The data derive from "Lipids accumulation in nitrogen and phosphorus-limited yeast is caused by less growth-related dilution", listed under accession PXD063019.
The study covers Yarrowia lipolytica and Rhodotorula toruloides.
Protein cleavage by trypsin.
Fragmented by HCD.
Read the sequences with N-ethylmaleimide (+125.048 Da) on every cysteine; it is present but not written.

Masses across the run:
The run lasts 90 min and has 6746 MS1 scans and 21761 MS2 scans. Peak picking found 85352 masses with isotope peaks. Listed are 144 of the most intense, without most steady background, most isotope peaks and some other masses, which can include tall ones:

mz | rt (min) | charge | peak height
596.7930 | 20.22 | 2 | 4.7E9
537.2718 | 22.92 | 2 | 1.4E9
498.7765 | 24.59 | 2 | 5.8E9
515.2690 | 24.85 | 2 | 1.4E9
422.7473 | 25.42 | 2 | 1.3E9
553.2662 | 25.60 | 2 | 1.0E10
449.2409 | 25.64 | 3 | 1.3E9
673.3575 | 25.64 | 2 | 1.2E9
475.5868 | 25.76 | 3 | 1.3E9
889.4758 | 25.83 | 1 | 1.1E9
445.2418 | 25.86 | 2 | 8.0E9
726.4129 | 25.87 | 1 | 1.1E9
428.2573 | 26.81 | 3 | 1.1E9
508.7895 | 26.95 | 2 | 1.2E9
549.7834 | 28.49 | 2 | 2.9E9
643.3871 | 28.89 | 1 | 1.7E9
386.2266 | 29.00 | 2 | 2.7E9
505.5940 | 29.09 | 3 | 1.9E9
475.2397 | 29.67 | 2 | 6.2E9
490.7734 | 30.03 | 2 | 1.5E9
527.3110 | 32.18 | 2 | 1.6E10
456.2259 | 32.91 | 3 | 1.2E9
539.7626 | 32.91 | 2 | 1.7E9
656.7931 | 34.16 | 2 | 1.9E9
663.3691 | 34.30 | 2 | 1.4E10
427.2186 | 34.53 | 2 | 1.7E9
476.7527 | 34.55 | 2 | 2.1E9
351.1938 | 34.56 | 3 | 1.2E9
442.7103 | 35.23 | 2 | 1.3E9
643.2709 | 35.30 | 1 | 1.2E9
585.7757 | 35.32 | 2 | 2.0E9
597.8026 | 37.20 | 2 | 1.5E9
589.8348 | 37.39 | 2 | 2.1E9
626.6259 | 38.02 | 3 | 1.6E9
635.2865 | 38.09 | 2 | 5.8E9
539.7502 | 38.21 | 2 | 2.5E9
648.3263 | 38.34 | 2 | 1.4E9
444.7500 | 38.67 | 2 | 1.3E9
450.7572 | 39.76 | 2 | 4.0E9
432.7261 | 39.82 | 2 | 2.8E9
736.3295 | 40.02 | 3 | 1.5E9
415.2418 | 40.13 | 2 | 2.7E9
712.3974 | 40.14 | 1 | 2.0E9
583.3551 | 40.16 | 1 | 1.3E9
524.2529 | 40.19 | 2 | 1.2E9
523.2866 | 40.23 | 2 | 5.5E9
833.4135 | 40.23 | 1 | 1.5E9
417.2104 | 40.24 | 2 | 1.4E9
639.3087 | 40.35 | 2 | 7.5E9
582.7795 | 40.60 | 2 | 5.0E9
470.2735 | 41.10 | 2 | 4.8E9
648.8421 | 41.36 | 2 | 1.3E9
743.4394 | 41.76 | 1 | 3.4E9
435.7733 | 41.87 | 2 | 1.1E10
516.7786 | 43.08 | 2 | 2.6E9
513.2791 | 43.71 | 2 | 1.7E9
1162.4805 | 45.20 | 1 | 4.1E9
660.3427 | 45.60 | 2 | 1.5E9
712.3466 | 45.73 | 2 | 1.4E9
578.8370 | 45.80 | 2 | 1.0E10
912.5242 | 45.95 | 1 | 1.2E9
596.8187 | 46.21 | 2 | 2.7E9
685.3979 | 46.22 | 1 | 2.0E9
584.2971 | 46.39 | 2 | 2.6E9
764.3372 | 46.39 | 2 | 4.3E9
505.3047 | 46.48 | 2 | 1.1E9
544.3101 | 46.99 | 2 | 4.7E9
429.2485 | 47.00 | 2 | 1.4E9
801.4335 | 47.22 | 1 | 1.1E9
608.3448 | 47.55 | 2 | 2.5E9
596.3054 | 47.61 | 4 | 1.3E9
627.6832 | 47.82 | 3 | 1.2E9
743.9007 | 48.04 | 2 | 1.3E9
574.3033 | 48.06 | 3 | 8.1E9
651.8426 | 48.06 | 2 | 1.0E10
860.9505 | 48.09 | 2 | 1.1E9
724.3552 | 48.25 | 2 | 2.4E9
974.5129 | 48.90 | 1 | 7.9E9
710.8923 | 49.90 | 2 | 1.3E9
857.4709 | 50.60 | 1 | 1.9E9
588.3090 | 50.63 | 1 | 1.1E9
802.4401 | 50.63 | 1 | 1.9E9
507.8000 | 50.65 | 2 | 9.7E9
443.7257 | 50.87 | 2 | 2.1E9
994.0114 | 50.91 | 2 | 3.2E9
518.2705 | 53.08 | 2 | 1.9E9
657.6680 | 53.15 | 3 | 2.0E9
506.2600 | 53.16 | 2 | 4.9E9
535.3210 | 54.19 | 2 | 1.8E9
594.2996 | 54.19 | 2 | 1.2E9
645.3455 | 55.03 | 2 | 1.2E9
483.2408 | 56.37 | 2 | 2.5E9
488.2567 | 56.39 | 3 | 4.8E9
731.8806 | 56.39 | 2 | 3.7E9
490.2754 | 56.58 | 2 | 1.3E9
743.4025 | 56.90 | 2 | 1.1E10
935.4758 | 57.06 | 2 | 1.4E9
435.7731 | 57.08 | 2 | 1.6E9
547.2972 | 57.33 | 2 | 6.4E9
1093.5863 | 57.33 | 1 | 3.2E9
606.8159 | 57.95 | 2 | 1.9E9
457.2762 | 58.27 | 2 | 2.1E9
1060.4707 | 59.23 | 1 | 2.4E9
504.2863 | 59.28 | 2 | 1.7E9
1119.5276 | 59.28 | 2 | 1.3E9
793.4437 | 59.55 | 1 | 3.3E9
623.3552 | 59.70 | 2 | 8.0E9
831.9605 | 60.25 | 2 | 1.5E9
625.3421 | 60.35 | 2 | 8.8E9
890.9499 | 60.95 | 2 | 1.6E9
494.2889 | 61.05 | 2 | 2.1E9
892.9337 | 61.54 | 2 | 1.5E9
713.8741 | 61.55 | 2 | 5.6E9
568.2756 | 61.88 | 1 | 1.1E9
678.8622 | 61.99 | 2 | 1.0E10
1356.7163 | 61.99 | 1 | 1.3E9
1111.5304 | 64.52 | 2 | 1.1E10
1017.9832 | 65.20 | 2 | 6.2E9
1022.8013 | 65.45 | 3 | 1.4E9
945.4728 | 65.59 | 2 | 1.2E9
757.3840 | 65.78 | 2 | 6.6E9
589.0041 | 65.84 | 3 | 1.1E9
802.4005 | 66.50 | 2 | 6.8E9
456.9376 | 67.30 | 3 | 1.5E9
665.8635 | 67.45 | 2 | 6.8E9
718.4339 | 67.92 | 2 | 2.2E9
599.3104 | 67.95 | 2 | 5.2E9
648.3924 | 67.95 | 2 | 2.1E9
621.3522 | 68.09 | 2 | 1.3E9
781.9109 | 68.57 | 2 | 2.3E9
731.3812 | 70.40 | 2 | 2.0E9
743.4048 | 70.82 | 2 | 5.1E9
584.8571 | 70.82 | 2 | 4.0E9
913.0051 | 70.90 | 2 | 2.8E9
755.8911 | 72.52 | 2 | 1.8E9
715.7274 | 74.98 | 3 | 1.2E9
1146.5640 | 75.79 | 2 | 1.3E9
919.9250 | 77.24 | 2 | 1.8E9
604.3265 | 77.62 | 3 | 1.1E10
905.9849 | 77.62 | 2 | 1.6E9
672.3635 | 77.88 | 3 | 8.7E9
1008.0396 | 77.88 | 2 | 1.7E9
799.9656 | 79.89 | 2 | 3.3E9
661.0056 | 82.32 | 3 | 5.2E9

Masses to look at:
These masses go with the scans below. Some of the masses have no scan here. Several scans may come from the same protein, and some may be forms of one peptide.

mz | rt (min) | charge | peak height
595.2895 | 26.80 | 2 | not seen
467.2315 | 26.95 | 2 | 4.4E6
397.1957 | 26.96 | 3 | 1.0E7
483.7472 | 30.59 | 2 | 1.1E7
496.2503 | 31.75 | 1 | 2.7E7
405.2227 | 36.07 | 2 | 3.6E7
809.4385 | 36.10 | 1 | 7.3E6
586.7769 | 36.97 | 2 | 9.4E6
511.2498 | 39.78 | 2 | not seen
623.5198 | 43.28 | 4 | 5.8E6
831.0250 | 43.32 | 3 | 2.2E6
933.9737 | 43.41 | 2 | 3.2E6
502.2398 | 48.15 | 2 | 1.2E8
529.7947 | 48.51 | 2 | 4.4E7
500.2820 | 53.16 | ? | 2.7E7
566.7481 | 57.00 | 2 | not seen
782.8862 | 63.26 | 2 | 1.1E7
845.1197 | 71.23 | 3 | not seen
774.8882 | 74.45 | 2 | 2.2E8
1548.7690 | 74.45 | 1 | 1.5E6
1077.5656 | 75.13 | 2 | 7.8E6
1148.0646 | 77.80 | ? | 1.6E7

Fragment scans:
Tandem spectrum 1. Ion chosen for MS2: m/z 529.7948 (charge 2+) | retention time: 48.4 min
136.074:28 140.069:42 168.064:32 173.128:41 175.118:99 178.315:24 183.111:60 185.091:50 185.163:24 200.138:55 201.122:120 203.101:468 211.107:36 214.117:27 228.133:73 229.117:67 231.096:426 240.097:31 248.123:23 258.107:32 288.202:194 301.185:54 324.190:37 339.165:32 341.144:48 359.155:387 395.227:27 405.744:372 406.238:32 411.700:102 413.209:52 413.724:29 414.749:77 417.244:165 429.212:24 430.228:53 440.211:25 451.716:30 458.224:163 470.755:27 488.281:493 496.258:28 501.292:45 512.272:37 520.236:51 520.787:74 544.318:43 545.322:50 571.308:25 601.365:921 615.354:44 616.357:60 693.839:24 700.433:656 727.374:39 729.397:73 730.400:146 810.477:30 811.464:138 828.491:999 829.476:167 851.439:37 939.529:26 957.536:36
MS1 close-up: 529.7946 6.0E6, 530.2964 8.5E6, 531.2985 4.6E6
Peaks accounted for: y7 (828.491); y5 (601.365); y6 (700.433); y4 (488.281); a2 (203.101); b2 (231.096); b3 (359.155); y7-H2O 2+ (405.744); y2 (288.202); y3 (417.244); b4 (458.224); y7-NH3 (811.464); y1 (175.118); y7 2+ (414.749); prec-H2O 2+ (520.787); internal-QV (228.133); internal-QV-CO (200.138); y5 2+ (301.185); a4 (430.228); b3-H2O (341.144); y8 (957.536); internal-EQ (258.107); y7-NH3 2+ (406.238); internal-EQ-H2O (240.097); y7-H2O (810.477); y8-NH3 2+ (470.755); y8-H2O (939.529); b5 (571.308); b4-H2O (440.211)
Ranking:
1. TEQVLAELR (prob. 0.99)

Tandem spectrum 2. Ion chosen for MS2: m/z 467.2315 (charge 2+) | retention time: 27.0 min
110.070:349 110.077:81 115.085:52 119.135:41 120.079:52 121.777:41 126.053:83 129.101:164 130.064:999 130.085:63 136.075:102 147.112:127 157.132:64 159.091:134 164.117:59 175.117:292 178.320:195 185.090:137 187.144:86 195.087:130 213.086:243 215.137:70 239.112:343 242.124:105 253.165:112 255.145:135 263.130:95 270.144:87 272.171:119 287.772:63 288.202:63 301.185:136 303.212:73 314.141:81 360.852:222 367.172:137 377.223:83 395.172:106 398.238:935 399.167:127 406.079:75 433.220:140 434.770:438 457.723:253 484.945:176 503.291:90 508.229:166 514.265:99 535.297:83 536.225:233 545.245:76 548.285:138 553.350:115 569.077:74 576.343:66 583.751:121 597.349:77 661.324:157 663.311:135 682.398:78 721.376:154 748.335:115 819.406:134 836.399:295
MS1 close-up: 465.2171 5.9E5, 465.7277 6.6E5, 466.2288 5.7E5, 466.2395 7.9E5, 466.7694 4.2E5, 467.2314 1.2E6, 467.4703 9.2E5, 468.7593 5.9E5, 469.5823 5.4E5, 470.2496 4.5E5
Peaks accounted for: y4 (398.238); immonium H (110.070); y7 (836.399); b2 (213.086); b4 (536.225); a4 (508.229); y1-H2O (129.101); y6 (721.376); a2 (185.090); y3 (301.185); immonium W (159.091); b3 (399.167); y1 (147.112); y5 (535.297); y1-NH3 (130.085)
Ranking:
1. PDWHPPGK (prob. 0.99)

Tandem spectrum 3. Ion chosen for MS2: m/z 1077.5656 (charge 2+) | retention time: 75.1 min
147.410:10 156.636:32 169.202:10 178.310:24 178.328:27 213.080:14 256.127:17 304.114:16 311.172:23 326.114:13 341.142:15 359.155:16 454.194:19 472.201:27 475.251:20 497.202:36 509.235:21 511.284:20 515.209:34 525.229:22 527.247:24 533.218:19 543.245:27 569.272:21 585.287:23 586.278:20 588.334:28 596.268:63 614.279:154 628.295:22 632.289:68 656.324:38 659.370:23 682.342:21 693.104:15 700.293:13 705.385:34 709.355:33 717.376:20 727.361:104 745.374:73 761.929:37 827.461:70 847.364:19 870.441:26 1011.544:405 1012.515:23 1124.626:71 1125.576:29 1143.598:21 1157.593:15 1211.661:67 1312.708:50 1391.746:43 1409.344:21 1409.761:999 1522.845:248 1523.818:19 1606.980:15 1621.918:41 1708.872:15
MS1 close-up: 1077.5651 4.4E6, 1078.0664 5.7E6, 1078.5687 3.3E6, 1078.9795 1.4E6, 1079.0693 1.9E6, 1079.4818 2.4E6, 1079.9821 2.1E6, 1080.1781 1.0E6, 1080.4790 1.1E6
Peaks accounted for: y14 (1409.761); y10 (1011.544); y15 (1522.845); b7-H2O (614.279); b8-H2O (727.361); b8 (745.374); y11 (1124.626); y8 (827.461); b7 (632.289); y12 (1211.661); y13 (1312.708); y14-H2O (1391.746); y16 (1621.918); y15 2+ (761.929); y14 2+ (705.385); b6-H2O (515.209); b12-H2O (1125.576); y5 (588.334); y6 (659.370); a8 (717.376); y4 (475.251); b6 (533.218); internal-SPA (256.127); internal-SES (304.114); b4 (359.155); b4-H2O (341.142)
Ranking:
1. AASESSVLPTSLPSPAALEQAK (prob. 0.99)

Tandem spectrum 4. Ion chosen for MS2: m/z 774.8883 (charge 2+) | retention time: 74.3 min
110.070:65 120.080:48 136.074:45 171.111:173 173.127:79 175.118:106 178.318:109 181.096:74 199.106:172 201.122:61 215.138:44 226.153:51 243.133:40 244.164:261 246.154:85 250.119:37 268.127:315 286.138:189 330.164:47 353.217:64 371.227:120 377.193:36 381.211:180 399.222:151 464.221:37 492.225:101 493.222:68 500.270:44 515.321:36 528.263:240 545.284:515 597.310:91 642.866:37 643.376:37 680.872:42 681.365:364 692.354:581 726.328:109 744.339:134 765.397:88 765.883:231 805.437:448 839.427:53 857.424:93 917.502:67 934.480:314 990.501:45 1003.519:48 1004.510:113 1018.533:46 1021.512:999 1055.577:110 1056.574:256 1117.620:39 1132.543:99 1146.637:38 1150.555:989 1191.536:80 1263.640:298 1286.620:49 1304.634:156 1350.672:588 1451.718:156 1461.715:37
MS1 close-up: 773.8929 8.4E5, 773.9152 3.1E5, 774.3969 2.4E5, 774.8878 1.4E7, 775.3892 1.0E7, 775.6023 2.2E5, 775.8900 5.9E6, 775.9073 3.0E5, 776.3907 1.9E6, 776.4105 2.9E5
Peaks accounted for: y9 (1021.512); y10 (1150.555); y12 (1350.672); y6 (692.354); y5 (545.284); y7 (805.437); b3-H2O (268.127); y8 (934.480); y11 (1263.640); b5 (528.263); prec-H2O 2+ (765.883); b3 (286.138); b4-H2O (381.211); a2 (171.111); b2 (199.106); y13 (1451.718); b4 (399.222); b7 (744.339); a4 (371.227); b7-H2O (726.328); y1 (175.118); y10-H2O (1132.543); b8 (857.424); y2 (246.154); internal-SI-CO (173.127); b2-H2O (181.096); internal-SI (201.122); immonium F (120.080); internal-SIE (330.164); a5 (500.270); internal-IE-CO (215.138); internal-IE (243.133); y3 (377.193)
Ranking:
1. PTSIESEIFPAMAR (prob. 0.99)

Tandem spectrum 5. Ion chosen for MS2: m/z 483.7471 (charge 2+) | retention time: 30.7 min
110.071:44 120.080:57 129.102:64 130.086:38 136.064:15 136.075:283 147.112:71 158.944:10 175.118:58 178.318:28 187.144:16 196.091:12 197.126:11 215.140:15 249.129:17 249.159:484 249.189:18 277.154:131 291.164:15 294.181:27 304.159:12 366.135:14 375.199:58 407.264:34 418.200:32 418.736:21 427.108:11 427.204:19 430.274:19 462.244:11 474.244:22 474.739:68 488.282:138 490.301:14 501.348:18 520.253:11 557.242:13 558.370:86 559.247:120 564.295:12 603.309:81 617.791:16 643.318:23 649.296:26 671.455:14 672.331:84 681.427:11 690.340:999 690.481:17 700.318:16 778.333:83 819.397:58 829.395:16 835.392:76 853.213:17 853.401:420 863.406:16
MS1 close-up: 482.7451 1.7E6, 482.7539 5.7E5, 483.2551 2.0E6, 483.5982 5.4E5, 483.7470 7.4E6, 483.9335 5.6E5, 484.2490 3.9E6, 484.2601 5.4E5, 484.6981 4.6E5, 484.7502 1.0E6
Peaks accounted for: y6 (690.340); a2 (249.159); y7 (853.401); immonium Y (136.075); b2 (277.154); y6-H2O (672.331); y5 (603.309); y7-H2O (835.392); prec-H2O 2+ (474.739); y1 (175.118); y7-H2O 2+ (418.200); y7 2+ (427.204); y2 (304.159)
Ranking:
1. LYSVAEER (prob. 0.75)
2. something unlisted (prob. 0.25)

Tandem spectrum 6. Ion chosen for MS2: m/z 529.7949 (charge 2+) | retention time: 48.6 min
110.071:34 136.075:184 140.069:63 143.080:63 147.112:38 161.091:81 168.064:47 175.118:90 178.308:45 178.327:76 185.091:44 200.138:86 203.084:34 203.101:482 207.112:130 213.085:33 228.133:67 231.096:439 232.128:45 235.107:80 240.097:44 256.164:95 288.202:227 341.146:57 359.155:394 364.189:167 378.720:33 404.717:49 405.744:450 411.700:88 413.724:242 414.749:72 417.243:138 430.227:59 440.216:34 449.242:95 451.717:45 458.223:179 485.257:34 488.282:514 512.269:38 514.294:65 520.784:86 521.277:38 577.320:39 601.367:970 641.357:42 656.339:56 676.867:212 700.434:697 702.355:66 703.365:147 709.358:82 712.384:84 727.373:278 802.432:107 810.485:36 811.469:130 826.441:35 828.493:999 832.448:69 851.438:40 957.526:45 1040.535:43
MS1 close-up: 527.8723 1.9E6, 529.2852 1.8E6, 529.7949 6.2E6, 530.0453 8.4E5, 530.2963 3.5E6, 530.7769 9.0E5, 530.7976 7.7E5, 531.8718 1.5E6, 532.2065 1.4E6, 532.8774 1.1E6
The same precursor as scan 1 and at about the same time. Recurring here: scan 1's y2, y3, y4, y5, y6, y7, y7 2+ and y8.
Peaks accounted for: y7 (828.493); y5 (601.367); y6 (700.434); y4 (488.282); a2 (203.101); y7-H2O 2+ (405.744); b2 (231.096); b3 (359.155); y2 (288.202); b4 (458.223); y3 (417.243); y7-NH3 (811.469); y1 (175.118); prec-H2O 2+ (520.784); internal-QV-CO (200.138); y7 2+ (414.749); internal-QV (228.133); a4 (430.227); b3-H2O (341.146); y8 (957.526); prec-NH3 2+ (521.277); y7-H2O (810.485); b4-H2O (440.216); b2-H2O (213.085)
Ranking:
1. TEQVLAELR (prob. 0.99)

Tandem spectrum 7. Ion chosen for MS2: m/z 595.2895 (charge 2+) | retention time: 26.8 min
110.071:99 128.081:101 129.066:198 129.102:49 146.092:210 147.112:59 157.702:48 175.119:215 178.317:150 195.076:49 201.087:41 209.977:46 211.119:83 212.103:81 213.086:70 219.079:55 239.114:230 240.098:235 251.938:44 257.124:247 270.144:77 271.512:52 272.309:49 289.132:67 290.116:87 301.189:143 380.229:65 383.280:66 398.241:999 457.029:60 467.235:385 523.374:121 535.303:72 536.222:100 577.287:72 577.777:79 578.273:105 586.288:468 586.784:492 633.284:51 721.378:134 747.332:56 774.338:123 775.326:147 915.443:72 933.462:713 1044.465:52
Against scan 2, this peptide measures about 256.12 Da heavier. The peaks in common include scan 2's y1, y3, y4, y5 and y6.
Peaks accounted for: y4 (398.241); y8 (933.462); prec-NH3 2+ (586.784); prec-H2O 2+ (586.288); y8 2+ (467.235); b2 (257.124); b2-NH3 (240.098); b2-H2O (239.114); b6-NH3 (775.326); y3 (301.189); y6 (721.378); b6-H2O (774.338); immonium H (110.071); y8-H2O (915.443); y5 (535.303); internal-PD (213.086); y4-H2O (380.229); y1 (147.112); internal-PDWHP (633.284); y1-H2O (129.102)
Ranking:
1. QQPDWHPPGK (prob. 0.99)

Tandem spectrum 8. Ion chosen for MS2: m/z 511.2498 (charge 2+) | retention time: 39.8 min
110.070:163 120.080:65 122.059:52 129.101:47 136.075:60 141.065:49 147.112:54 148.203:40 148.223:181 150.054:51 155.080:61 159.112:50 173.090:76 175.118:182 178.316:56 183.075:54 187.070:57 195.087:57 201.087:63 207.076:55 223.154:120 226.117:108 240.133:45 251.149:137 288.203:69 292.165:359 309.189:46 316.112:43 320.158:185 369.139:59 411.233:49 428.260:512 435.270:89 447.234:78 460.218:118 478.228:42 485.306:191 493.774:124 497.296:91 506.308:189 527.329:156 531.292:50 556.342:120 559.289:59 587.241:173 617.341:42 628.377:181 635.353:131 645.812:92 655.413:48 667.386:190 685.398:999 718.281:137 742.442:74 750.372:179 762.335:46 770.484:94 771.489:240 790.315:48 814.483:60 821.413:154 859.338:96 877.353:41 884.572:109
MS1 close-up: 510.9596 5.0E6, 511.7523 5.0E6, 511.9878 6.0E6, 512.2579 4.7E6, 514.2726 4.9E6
Peaks accounted for: y4 (506.308); y1 (175.118); y6 (750.372); y7 (821.413); y5 (635.353); y3 (435.270); a2 (173.090); y2 (288.203); immonium F (120.080); b2 (201.087); b4-H2O (369.139); b2-H2O (183.075); y5-H2O (617.341)
Ranking:
1. EAADEAFIR (prob. 0.99)
Probable co-eluting peptide: REDEGMASVAPQIK, 3+, precursor 510.92. Ions: y1 (147.112); y4 (485.306); y5 (556.342); b5 (587.241); y6 (655.413); b6 (718.281); y7 (742.442)

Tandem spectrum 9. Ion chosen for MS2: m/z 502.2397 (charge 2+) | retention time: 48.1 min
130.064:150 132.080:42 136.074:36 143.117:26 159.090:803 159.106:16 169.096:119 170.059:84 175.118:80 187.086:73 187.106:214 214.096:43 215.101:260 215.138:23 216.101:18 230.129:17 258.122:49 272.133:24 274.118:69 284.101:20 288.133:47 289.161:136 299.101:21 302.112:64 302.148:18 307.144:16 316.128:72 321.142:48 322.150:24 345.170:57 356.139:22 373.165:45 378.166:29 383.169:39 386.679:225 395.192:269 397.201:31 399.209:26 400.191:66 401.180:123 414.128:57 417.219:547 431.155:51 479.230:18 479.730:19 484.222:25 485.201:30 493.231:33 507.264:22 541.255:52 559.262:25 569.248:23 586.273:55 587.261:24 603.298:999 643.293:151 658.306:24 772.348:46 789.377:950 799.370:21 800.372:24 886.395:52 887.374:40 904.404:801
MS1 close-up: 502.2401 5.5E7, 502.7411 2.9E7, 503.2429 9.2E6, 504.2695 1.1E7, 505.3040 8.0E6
Peaks accounted for: y4 (603.298); y5 (789.377); immonium W (159.090); y6 (904.404); y3 (417.219); y5 2+ (395.192); b2 (215.101); y5-NH3 2+ (386.679); a2 (187.106); y2 (289.161); b3 (401.180); y1 (175.118); internal-DW-CO (274.118); y3-NH3 (400.191); internal-DW (302.112); internal-WW-CO (345.170); y4-NH3 (586.273); y6-H2O (886.395); y5-NH3 (772.348); internal-WW (373.165); y6-NH3 (887.374); b3-H2O (383.169); prec-H2O 2+ (493.231); y3-H2O (399.209); a4 (559.262); b4 (587.261); y2-NH3 (272.133); b4-H2O (569.248); y4 2+ (302.148)
Ranking:
1. VDWWQNR (prob. 0.99)

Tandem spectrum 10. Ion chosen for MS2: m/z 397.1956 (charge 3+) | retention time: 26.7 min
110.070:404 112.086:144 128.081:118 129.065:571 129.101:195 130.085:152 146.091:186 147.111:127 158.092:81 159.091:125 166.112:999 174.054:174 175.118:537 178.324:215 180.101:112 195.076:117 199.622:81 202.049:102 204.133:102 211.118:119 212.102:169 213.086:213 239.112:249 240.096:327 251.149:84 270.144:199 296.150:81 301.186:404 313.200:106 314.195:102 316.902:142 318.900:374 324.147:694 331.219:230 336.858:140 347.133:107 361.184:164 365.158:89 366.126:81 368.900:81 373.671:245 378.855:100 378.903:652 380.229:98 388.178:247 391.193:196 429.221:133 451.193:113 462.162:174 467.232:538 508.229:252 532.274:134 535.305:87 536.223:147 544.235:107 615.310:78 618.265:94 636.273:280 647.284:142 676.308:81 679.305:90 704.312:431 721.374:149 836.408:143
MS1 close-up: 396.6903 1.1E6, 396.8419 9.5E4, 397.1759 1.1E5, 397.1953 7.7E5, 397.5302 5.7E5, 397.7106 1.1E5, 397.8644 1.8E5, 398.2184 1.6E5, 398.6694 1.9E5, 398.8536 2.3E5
The same neutral mass as scan 7, at another charge and at about the same time. The peaks in common include that scan's y1, y3, y5, y6 and y8 2+.
Peaks accounted for: y8 2+ (467.232); immonium H (110.070); y3 (301.186); b2-NH3 (240.096); b2-H2O (239.112); prec-H2O 3+ (391.193); y1-H2O (129.101); y1-NH3 (130.085); y6 (721.374); internal-PDWH (536.223); y7 (836.408); y1 (147.111); immonium W (159.091); b4-H2O (451.193); y2 (204.133); y4-H2O (380.229); y5 (535.305); y4 2+ (199.622)
Ranking:
1. QQPDWHPPGK (prob. 0.99)

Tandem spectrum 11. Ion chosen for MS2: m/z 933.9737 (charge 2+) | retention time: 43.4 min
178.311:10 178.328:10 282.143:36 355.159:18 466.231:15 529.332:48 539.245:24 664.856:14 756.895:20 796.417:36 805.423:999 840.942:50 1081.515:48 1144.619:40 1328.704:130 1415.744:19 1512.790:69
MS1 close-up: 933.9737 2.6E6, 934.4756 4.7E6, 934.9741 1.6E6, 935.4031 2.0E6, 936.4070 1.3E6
Peaks accounted for: y17 2+ (805.423); y14 (1328.704); y16 (1512.790); y18 2+ (840.942); y5 (529.332); y12 (1144.619); y17-H2O 2+ (796.417); internal-PPS (282.143); b6 (539.245); y16 2+ (756.895); y15 (1415.744); b4 (355.159); internal-PPSPS (466.231); y14 2+ (664.856)
Ranking:
1. N[Deamidated]AAPPSPSPTSTSAAPATIK (prob. 0.85)
2. something unlisted (prob. 0.15)

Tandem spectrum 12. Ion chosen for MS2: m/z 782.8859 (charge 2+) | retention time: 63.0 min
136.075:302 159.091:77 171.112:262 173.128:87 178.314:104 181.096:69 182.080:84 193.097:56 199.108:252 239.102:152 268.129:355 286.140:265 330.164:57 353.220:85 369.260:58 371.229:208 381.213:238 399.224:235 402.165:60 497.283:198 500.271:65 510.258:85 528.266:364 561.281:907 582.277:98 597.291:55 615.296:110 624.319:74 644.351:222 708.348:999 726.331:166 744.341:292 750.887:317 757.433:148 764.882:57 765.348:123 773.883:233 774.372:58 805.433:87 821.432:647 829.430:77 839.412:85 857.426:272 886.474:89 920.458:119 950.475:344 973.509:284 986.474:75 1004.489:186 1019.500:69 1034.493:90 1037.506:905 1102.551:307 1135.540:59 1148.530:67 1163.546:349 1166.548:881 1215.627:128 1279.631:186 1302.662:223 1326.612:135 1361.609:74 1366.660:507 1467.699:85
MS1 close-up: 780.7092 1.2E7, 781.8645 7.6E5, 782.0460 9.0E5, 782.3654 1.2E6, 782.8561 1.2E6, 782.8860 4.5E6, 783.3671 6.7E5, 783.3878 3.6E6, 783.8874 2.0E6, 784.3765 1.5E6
Relative to scan 4, the neutral mass is about 16.00 Da heavier. The peaks in common include scan 4's b2, b3, b4, b5, b7 and b8. Moved by the same mass: scan 4's y5 to 561.281, y6 to 708.348, y7 to 821.432, y8 to 950.475, y9 to 1037.506.
Peaks accounted for: y6 (708.348); y5 (561.281); y9 (1037.506); y10 (1166.548); y7 (821.432); y12 (1366.660); b5 (528.266); b3-H2O (268.129); y8 (950.475); prec-CH4SO 2+ (750.887); y10-CH4SO (1102.551); b7 (744.341); y9-CH4SO (973.509); b8 (857.426); b3 (286.140); a2 (171.112); b2 (199.108); b4-H2O (381.213); b4 (399.224); prec-H2O 2+ (773.883); y12-CH4SO (1302.662); y6-CH4SO (644.351); a4 (371.229); y5-CH4SO (497.283); y11 (1279.631); b9 (1004.489); b7-H2O (726.331); y7-CH4SO (757.433); y11-CH4SO (1215.627); b6 (615.296); y8-CH4SO (886.474); b5-H2O (510.258); b8-H2O (839.412); y13 (1467.699); a8 (829.430); b9-H2O (986.474); y9-H2O (1019.500); b2-H2O (181.096); y10-H2O (1148.530); a5 (500.271); prec-NH3 2+ (774.372); internal-SIE (330.164); b6-H2O (597.291)
Ranking:
1. PTSIESEIFPAM[Oxidation]AR (prob. 0.98)

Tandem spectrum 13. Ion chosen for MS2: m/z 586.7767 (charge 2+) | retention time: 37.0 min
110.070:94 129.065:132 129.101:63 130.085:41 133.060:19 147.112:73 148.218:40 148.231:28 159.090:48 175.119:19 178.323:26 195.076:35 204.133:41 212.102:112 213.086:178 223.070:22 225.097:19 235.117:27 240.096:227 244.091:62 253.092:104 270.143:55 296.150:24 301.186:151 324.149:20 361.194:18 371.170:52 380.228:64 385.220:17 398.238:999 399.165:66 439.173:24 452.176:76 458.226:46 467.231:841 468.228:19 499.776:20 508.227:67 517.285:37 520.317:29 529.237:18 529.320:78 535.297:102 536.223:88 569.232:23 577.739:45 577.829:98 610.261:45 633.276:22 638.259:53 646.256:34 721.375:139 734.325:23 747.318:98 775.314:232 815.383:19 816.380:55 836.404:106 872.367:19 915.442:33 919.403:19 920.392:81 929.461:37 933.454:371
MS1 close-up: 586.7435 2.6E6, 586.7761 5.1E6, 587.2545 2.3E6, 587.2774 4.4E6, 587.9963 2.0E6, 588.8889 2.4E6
Compared with scan 7, this peptide measures about 17.03 Da lighter. Recurring here: scan 7's y1, y3, y4, y5, y6, y8 and y8 2+. Shifted by that mass: that scan's b2 to 240.096.
Peaks accounted for: y4 (398.238); y8 2+ (467.231); y8 (933.454); b6 (775.314); b2 (240.096); internal-PD (213.086); y3 (301.186); y6 (721.375); a2 (212.102); y7 (836.404); y5 (535.297); a6 (747.318); immonium H (110.070); internal-PDWH (536.223); b4 (452.176); y1 (147.112); internal-PDW (399.165); y4-H2O (380.228); y1-H2O (129.101); b5 (638.259); immonium W (159.090); y8-H2O 2+ (458.226); a5 (610.261); y2 (204.133); y1-NH3 (130.085); y8-H2O (915.442); internal-HP (235.117); internal-DWH (439.173); b2-NH3 (223.070); internal-PDWHP (633.276); b7 (872.367); y6 2+ (361.194)
Ranking:
1. [Gln->pyro-Glu]-QQPDWHPPGK (prob. 0.99)

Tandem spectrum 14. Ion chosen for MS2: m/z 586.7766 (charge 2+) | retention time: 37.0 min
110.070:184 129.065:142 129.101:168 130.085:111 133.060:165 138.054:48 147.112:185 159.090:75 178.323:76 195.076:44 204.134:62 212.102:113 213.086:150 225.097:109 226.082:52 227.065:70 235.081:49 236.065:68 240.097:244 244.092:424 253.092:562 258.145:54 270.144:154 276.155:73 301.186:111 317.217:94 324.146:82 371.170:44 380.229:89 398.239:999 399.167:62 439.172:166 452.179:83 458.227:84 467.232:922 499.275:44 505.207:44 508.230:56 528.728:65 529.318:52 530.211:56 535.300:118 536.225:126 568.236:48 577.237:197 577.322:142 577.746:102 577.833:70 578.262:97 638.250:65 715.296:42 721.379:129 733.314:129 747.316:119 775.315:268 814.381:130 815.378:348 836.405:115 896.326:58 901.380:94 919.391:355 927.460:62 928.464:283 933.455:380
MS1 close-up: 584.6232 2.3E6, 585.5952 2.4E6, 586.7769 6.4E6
Same precursor as scan 13 and at about the same time. Recurring here: that scan's y2, y3, y4, y5, y6, y7, y8 and y8 2+.
Peaks accounted for: y4 (398.239); y8 2+ (467.232); y8 (933.455); b6 (775.315); b2 (240.097); y1 (147.112); immonium H (110.070); y1-H2O (129.101); internal-DWH (439.172); internal-PD (213.086); y6 (721.379); internal-PDWH (536.225); a6 (747.316); y5 (535.300); y7 (836.405); a2 (212.102); y1-NH3 (130.085); y3 (301.186); prec-NH3 2+ (578.262); y4-H2O (380.229); y8-H2O 2+ (458.227); b4 (452.179); internal-WH (324.146); immonium W (159.090); b5 (638.250); y2 (204.134); internal-PDW (399.167); b9-NH3 2+ (505.207)
Ranking:
1. [Gln->pyro-Glu]-QQPDWHPPGK (prob. 0.99)

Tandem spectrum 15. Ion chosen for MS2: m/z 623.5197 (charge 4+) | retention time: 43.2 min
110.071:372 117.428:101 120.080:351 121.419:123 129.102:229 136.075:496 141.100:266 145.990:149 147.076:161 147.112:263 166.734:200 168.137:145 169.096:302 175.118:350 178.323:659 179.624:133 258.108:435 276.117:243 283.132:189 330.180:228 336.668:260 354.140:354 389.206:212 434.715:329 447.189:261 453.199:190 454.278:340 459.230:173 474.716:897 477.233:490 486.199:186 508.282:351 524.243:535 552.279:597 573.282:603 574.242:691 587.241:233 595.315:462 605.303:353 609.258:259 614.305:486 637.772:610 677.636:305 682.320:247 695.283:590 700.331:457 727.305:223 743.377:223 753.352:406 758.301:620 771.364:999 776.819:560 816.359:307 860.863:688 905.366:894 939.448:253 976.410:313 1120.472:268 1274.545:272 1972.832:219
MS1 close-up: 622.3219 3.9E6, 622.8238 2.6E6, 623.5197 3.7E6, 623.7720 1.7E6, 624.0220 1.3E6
Peaks accounted for: b8 (771.364); y7 (905.366); y16 3+ (574.242); y16 2+ (860.863); y6 (758.301); y12 2+ (637.772); y13 2+ (695.283); y14 2+ (776.819); immonium Y (136.075); b7 (700.331); b8-H2O (753.352); immonium H (110.071); immonium F (120.080); b9 2+ (434.715); y8 (976.410); internal-AP (169.096); b13 (1274.545); y10 (1120.472); y1 (147.112); internal-PAYD (447.189); y11 2+ (609.258); b10 (939.448); b7-H2O (682.320); b6 (587.241); y1-H2O (129.102); a8 (743.377); b5 (486.199); a2 (147.076)
Ranking:
1. SSSHSTLAPAYDGPGSAFDDDEHK (prob. 0.99)

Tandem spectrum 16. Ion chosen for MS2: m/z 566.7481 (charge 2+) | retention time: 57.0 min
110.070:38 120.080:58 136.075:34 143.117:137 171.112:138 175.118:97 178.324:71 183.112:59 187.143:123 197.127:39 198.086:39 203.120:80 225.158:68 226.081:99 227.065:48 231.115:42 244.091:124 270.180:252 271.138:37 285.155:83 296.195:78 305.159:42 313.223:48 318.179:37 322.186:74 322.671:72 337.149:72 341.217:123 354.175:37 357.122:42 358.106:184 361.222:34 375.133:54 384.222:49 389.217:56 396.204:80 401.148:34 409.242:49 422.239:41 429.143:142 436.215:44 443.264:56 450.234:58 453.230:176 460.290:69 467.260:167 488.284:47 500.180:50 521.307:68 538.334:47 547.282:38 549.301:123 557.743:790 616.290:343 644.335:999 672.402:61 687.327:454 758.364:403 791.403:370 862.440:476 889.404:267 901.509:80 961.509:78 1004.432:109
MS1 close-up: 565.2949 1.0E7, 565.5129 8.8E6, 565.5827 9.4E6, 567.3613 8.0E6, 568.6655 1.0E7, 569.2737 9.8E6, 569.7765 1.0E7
Peaks accounted for: prec-H2O 2+ (557.743); y5 (687.327); y6 (758.364); y4 (616.290); y7 (889.404); b3-NH3 (358.106); y3 (453.230); b4-NH3 (429.143); b2 (244.091); y8 (1004.432); b2-H2O (226.081); y1 (175.118); y2 (322.186); immonium F (120.080); b3 (375.133); b5-NH3 (500.180); b2-NH3 (227.065); y2-NH3 (305.159); b3-H2O (357.122); immonium Y (136.075)
Ranking:
1. QDMAAYMFR (prob. 0.99)

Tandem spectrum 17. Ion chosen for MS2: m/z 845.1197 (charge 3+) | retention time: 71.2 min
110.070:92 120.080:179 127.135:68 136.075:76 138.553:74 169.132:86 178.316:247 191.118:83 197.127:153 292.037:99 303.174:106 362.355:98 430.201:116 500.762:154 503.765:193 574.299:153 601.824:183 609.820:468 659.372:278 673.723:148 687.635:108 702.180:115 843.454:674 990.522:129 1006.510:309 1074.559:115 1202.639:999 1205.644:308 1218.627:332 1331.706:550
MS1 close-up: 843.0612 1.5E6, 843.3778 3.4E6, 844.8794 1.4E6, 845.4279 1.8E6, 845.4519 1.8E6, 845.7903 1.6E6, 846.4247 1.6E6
Peaks accounted for: y12 (1202.639); y9 (843.454); b12 (1331.706); b11 2+ (609.820); b11 (1218.627); y10 (1006.510); y7 (659.372); y10 2+ (503.765); y12 2+ (601.824); immonium F (120.080); b10 2+ (574.299); internal-PV (197.127); internal-PV-CO (169.132); a2 (191.118); immonium Y (136.075)
Ranking:
1. AFTM[Oxidation]QRPSIVALPVYPSPGGTLSK (prob. 0.90)

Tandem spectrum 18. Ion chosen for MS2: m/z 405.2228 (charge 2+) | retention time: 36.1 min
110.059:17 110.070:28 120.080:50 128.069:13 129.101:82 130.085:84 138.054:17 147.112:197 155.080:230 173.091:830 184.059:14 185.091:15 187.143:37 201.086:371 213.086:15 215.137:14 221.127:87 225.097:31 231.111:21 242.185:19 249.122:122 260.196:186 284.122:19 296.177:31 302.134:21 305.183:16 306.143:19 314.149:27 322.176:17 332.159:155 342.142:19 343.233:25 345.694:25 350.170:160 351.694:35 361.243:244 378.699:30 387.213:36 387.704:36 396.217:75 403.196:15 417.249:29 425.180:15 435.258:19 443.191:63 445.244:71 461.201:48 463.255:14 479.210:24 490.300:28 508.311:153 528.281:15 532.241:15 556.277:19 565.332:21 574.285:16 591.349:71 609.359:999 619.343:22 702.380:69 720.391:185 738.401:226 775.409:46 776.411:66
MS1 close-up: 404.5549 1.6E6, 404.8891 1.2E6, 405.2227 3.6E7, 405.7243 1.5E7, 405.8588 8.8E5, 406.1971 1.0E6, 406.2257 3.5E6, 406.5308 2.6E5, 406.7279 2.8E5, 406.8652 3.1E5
Peaks accounted for: y5 (609.359); a2 (173.091); b2 (201.086); y3 (361.243); y6 (738.401); y1 (147.112); y2 (260.196); y6-H2O (720.391); internal-TFT (350.170); internal-TFT-H2O (332.159); y4 (508.311); internal-TF (249.122); internal-TF-CO (221.127); y1-NH3 (130.085); y1-H2O (129.101); prec-H2O 2+ (396.217); y5-H2O (591.349); immonium F (120.080); internal-TI-CO (187.143); y5-H2O 2+ (296.177); y4-H2O (490.300); y3-H2O (343.233); internal-ETFT (479.210); b3 (302.134); internal-TF-H2O (231.111); b3-H2O (284.122); y2-H2O (242.185); y5 2+ (305.183); b5-H2O (532.241); internal-TFTI (463.255); internal-TI (215.137)
Ranking:
1. AETFTIK (prob. 0.99)

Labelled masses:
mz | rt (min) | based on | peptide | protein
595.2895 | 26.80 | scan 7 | QQPDWHPPGK | Salivary gland secretion 1 (A0A0K3CLX0)
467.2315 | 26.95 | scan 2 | PDWHPPGK | Salivary gland secretion 1 (A0A0K3CLX0)
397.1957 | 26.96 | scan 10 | QQPDWHPPGK | Salivary gland secretion 1 (A0A0K3CLX0)
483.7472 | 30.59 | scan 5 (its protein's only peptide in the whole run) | LYSVAEER (uncertain) | PNG1, if the peptide is right (rests on one peptide)
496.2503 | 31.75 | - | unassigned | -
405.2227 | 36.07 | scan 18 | AETFTIK | Glycosyltransferase family 90 protein (A0A511K9S3)
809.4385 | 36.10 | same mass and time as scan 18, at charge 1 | AETFTIK | Glycosyltransferase family 90 protein (A0A511K9S3)
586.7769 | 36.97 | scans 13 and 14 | [Gln->pyro-Glu]-QQPDWHPPGK | Salivary gland secretion 1 (A0A0K3CLX0)
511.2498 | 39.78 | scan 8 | EAADEAFIR | alcohol dehydrogenase (A0A0K3CGK2)
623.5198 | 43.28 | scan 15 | SSSHSTLAPAYDGPGSAFDDDEHK | Proteophosphoglycan ppg4 (A0A0K3C695)
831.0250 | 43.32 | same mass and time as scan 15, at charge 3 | SSSHSTLAPAYDGPGSAFDDDEHK | Proteophosphoglycan ppg4 (A0A0K3C695)
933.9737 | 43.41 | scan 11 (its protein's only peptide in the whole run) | N[Deamidated]AAPPSPSPTSTSAAPATIK | BY PROTMAP: gi|472584259|gb|EMS21865.1| arylalkylamine N-acetyltransferase [Rhodosporidium toruloides NP11] gi|647394415|emb|CDR35644.1| RHTO0S01e03950g1_1 [Rhodosporidium toruloides] (A0A0K3CM13) (rests on one peptide)
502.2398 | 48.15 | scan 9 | VDWWQNR | Salivary gland secretion 1 (A0A0K3CLX0)
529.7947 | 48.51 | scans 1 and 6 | TEQVLAELR | alcohol dehydrogenase (A0A0K3CGK2)
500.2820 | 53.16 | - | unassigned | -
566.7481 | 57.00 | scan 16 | QDMAAYMFR | Glycosyltransferase family 90 protein (A0A511K9S3)
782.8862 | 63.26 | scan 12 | PTSIESEIFPAM[Oxidation]AR | mannose-1-phosphate guanylyltransferase (A0A061AYE4)
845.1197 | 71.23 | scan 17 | AFTM[Oxidation]QRPSIVALPVYPSPGGTLSK | Proteophosphoglycan ppg4 (A0A0K3C695)
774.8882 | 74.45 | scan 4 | PTSIESEIFPAMAR | mannose-1-phosphate guanylyltransferase (A0A061AYE4)
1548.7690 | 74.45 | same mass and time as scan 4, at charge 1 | PTSIESEIFPAMAR | mannose-1-phosphate guanylyltransferase (A0A061AYE4)
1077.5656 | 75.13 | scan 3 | AASESSVLPTSLPSPAALEQAK | alcohol dehydrogenase (A0A0K3CGK2)
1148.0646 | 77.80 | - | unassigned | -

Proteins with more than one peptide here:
- Scans 1, 3, 6 and 8: 3 peptides of alcohol dehydrogenase (FGENESH: predicted gene_7.349, A0A0K3CGK2). These scans cover residues 379-387, 1478-1486 and 2040-2061 of its 2991 residues.
- Scans 2, 7, 9, 10, 13 and 14: 3 peptides of Salivary gland secretion 1 (FGENESH: predicted gene_10.133, A0A0K3CLX0). These scans cover residues 173-182 and 237-243 of its 401 residues.
- Scans 15 and 17: 2 peptides of Proteophosphoglycan ppg4 (FGENESH: predicted gene_1.33, A0A0K3C695). These scans cover residues 477-500 and 534-557 of its 1183 residues.
- Scans 16 and 18: 2 peptides of Glycosyltransferase family 90 protein (Rt10032_c02g1118, A0A511K9S3). These scans cover residues 261-267 and 675-683 of its 708 residues.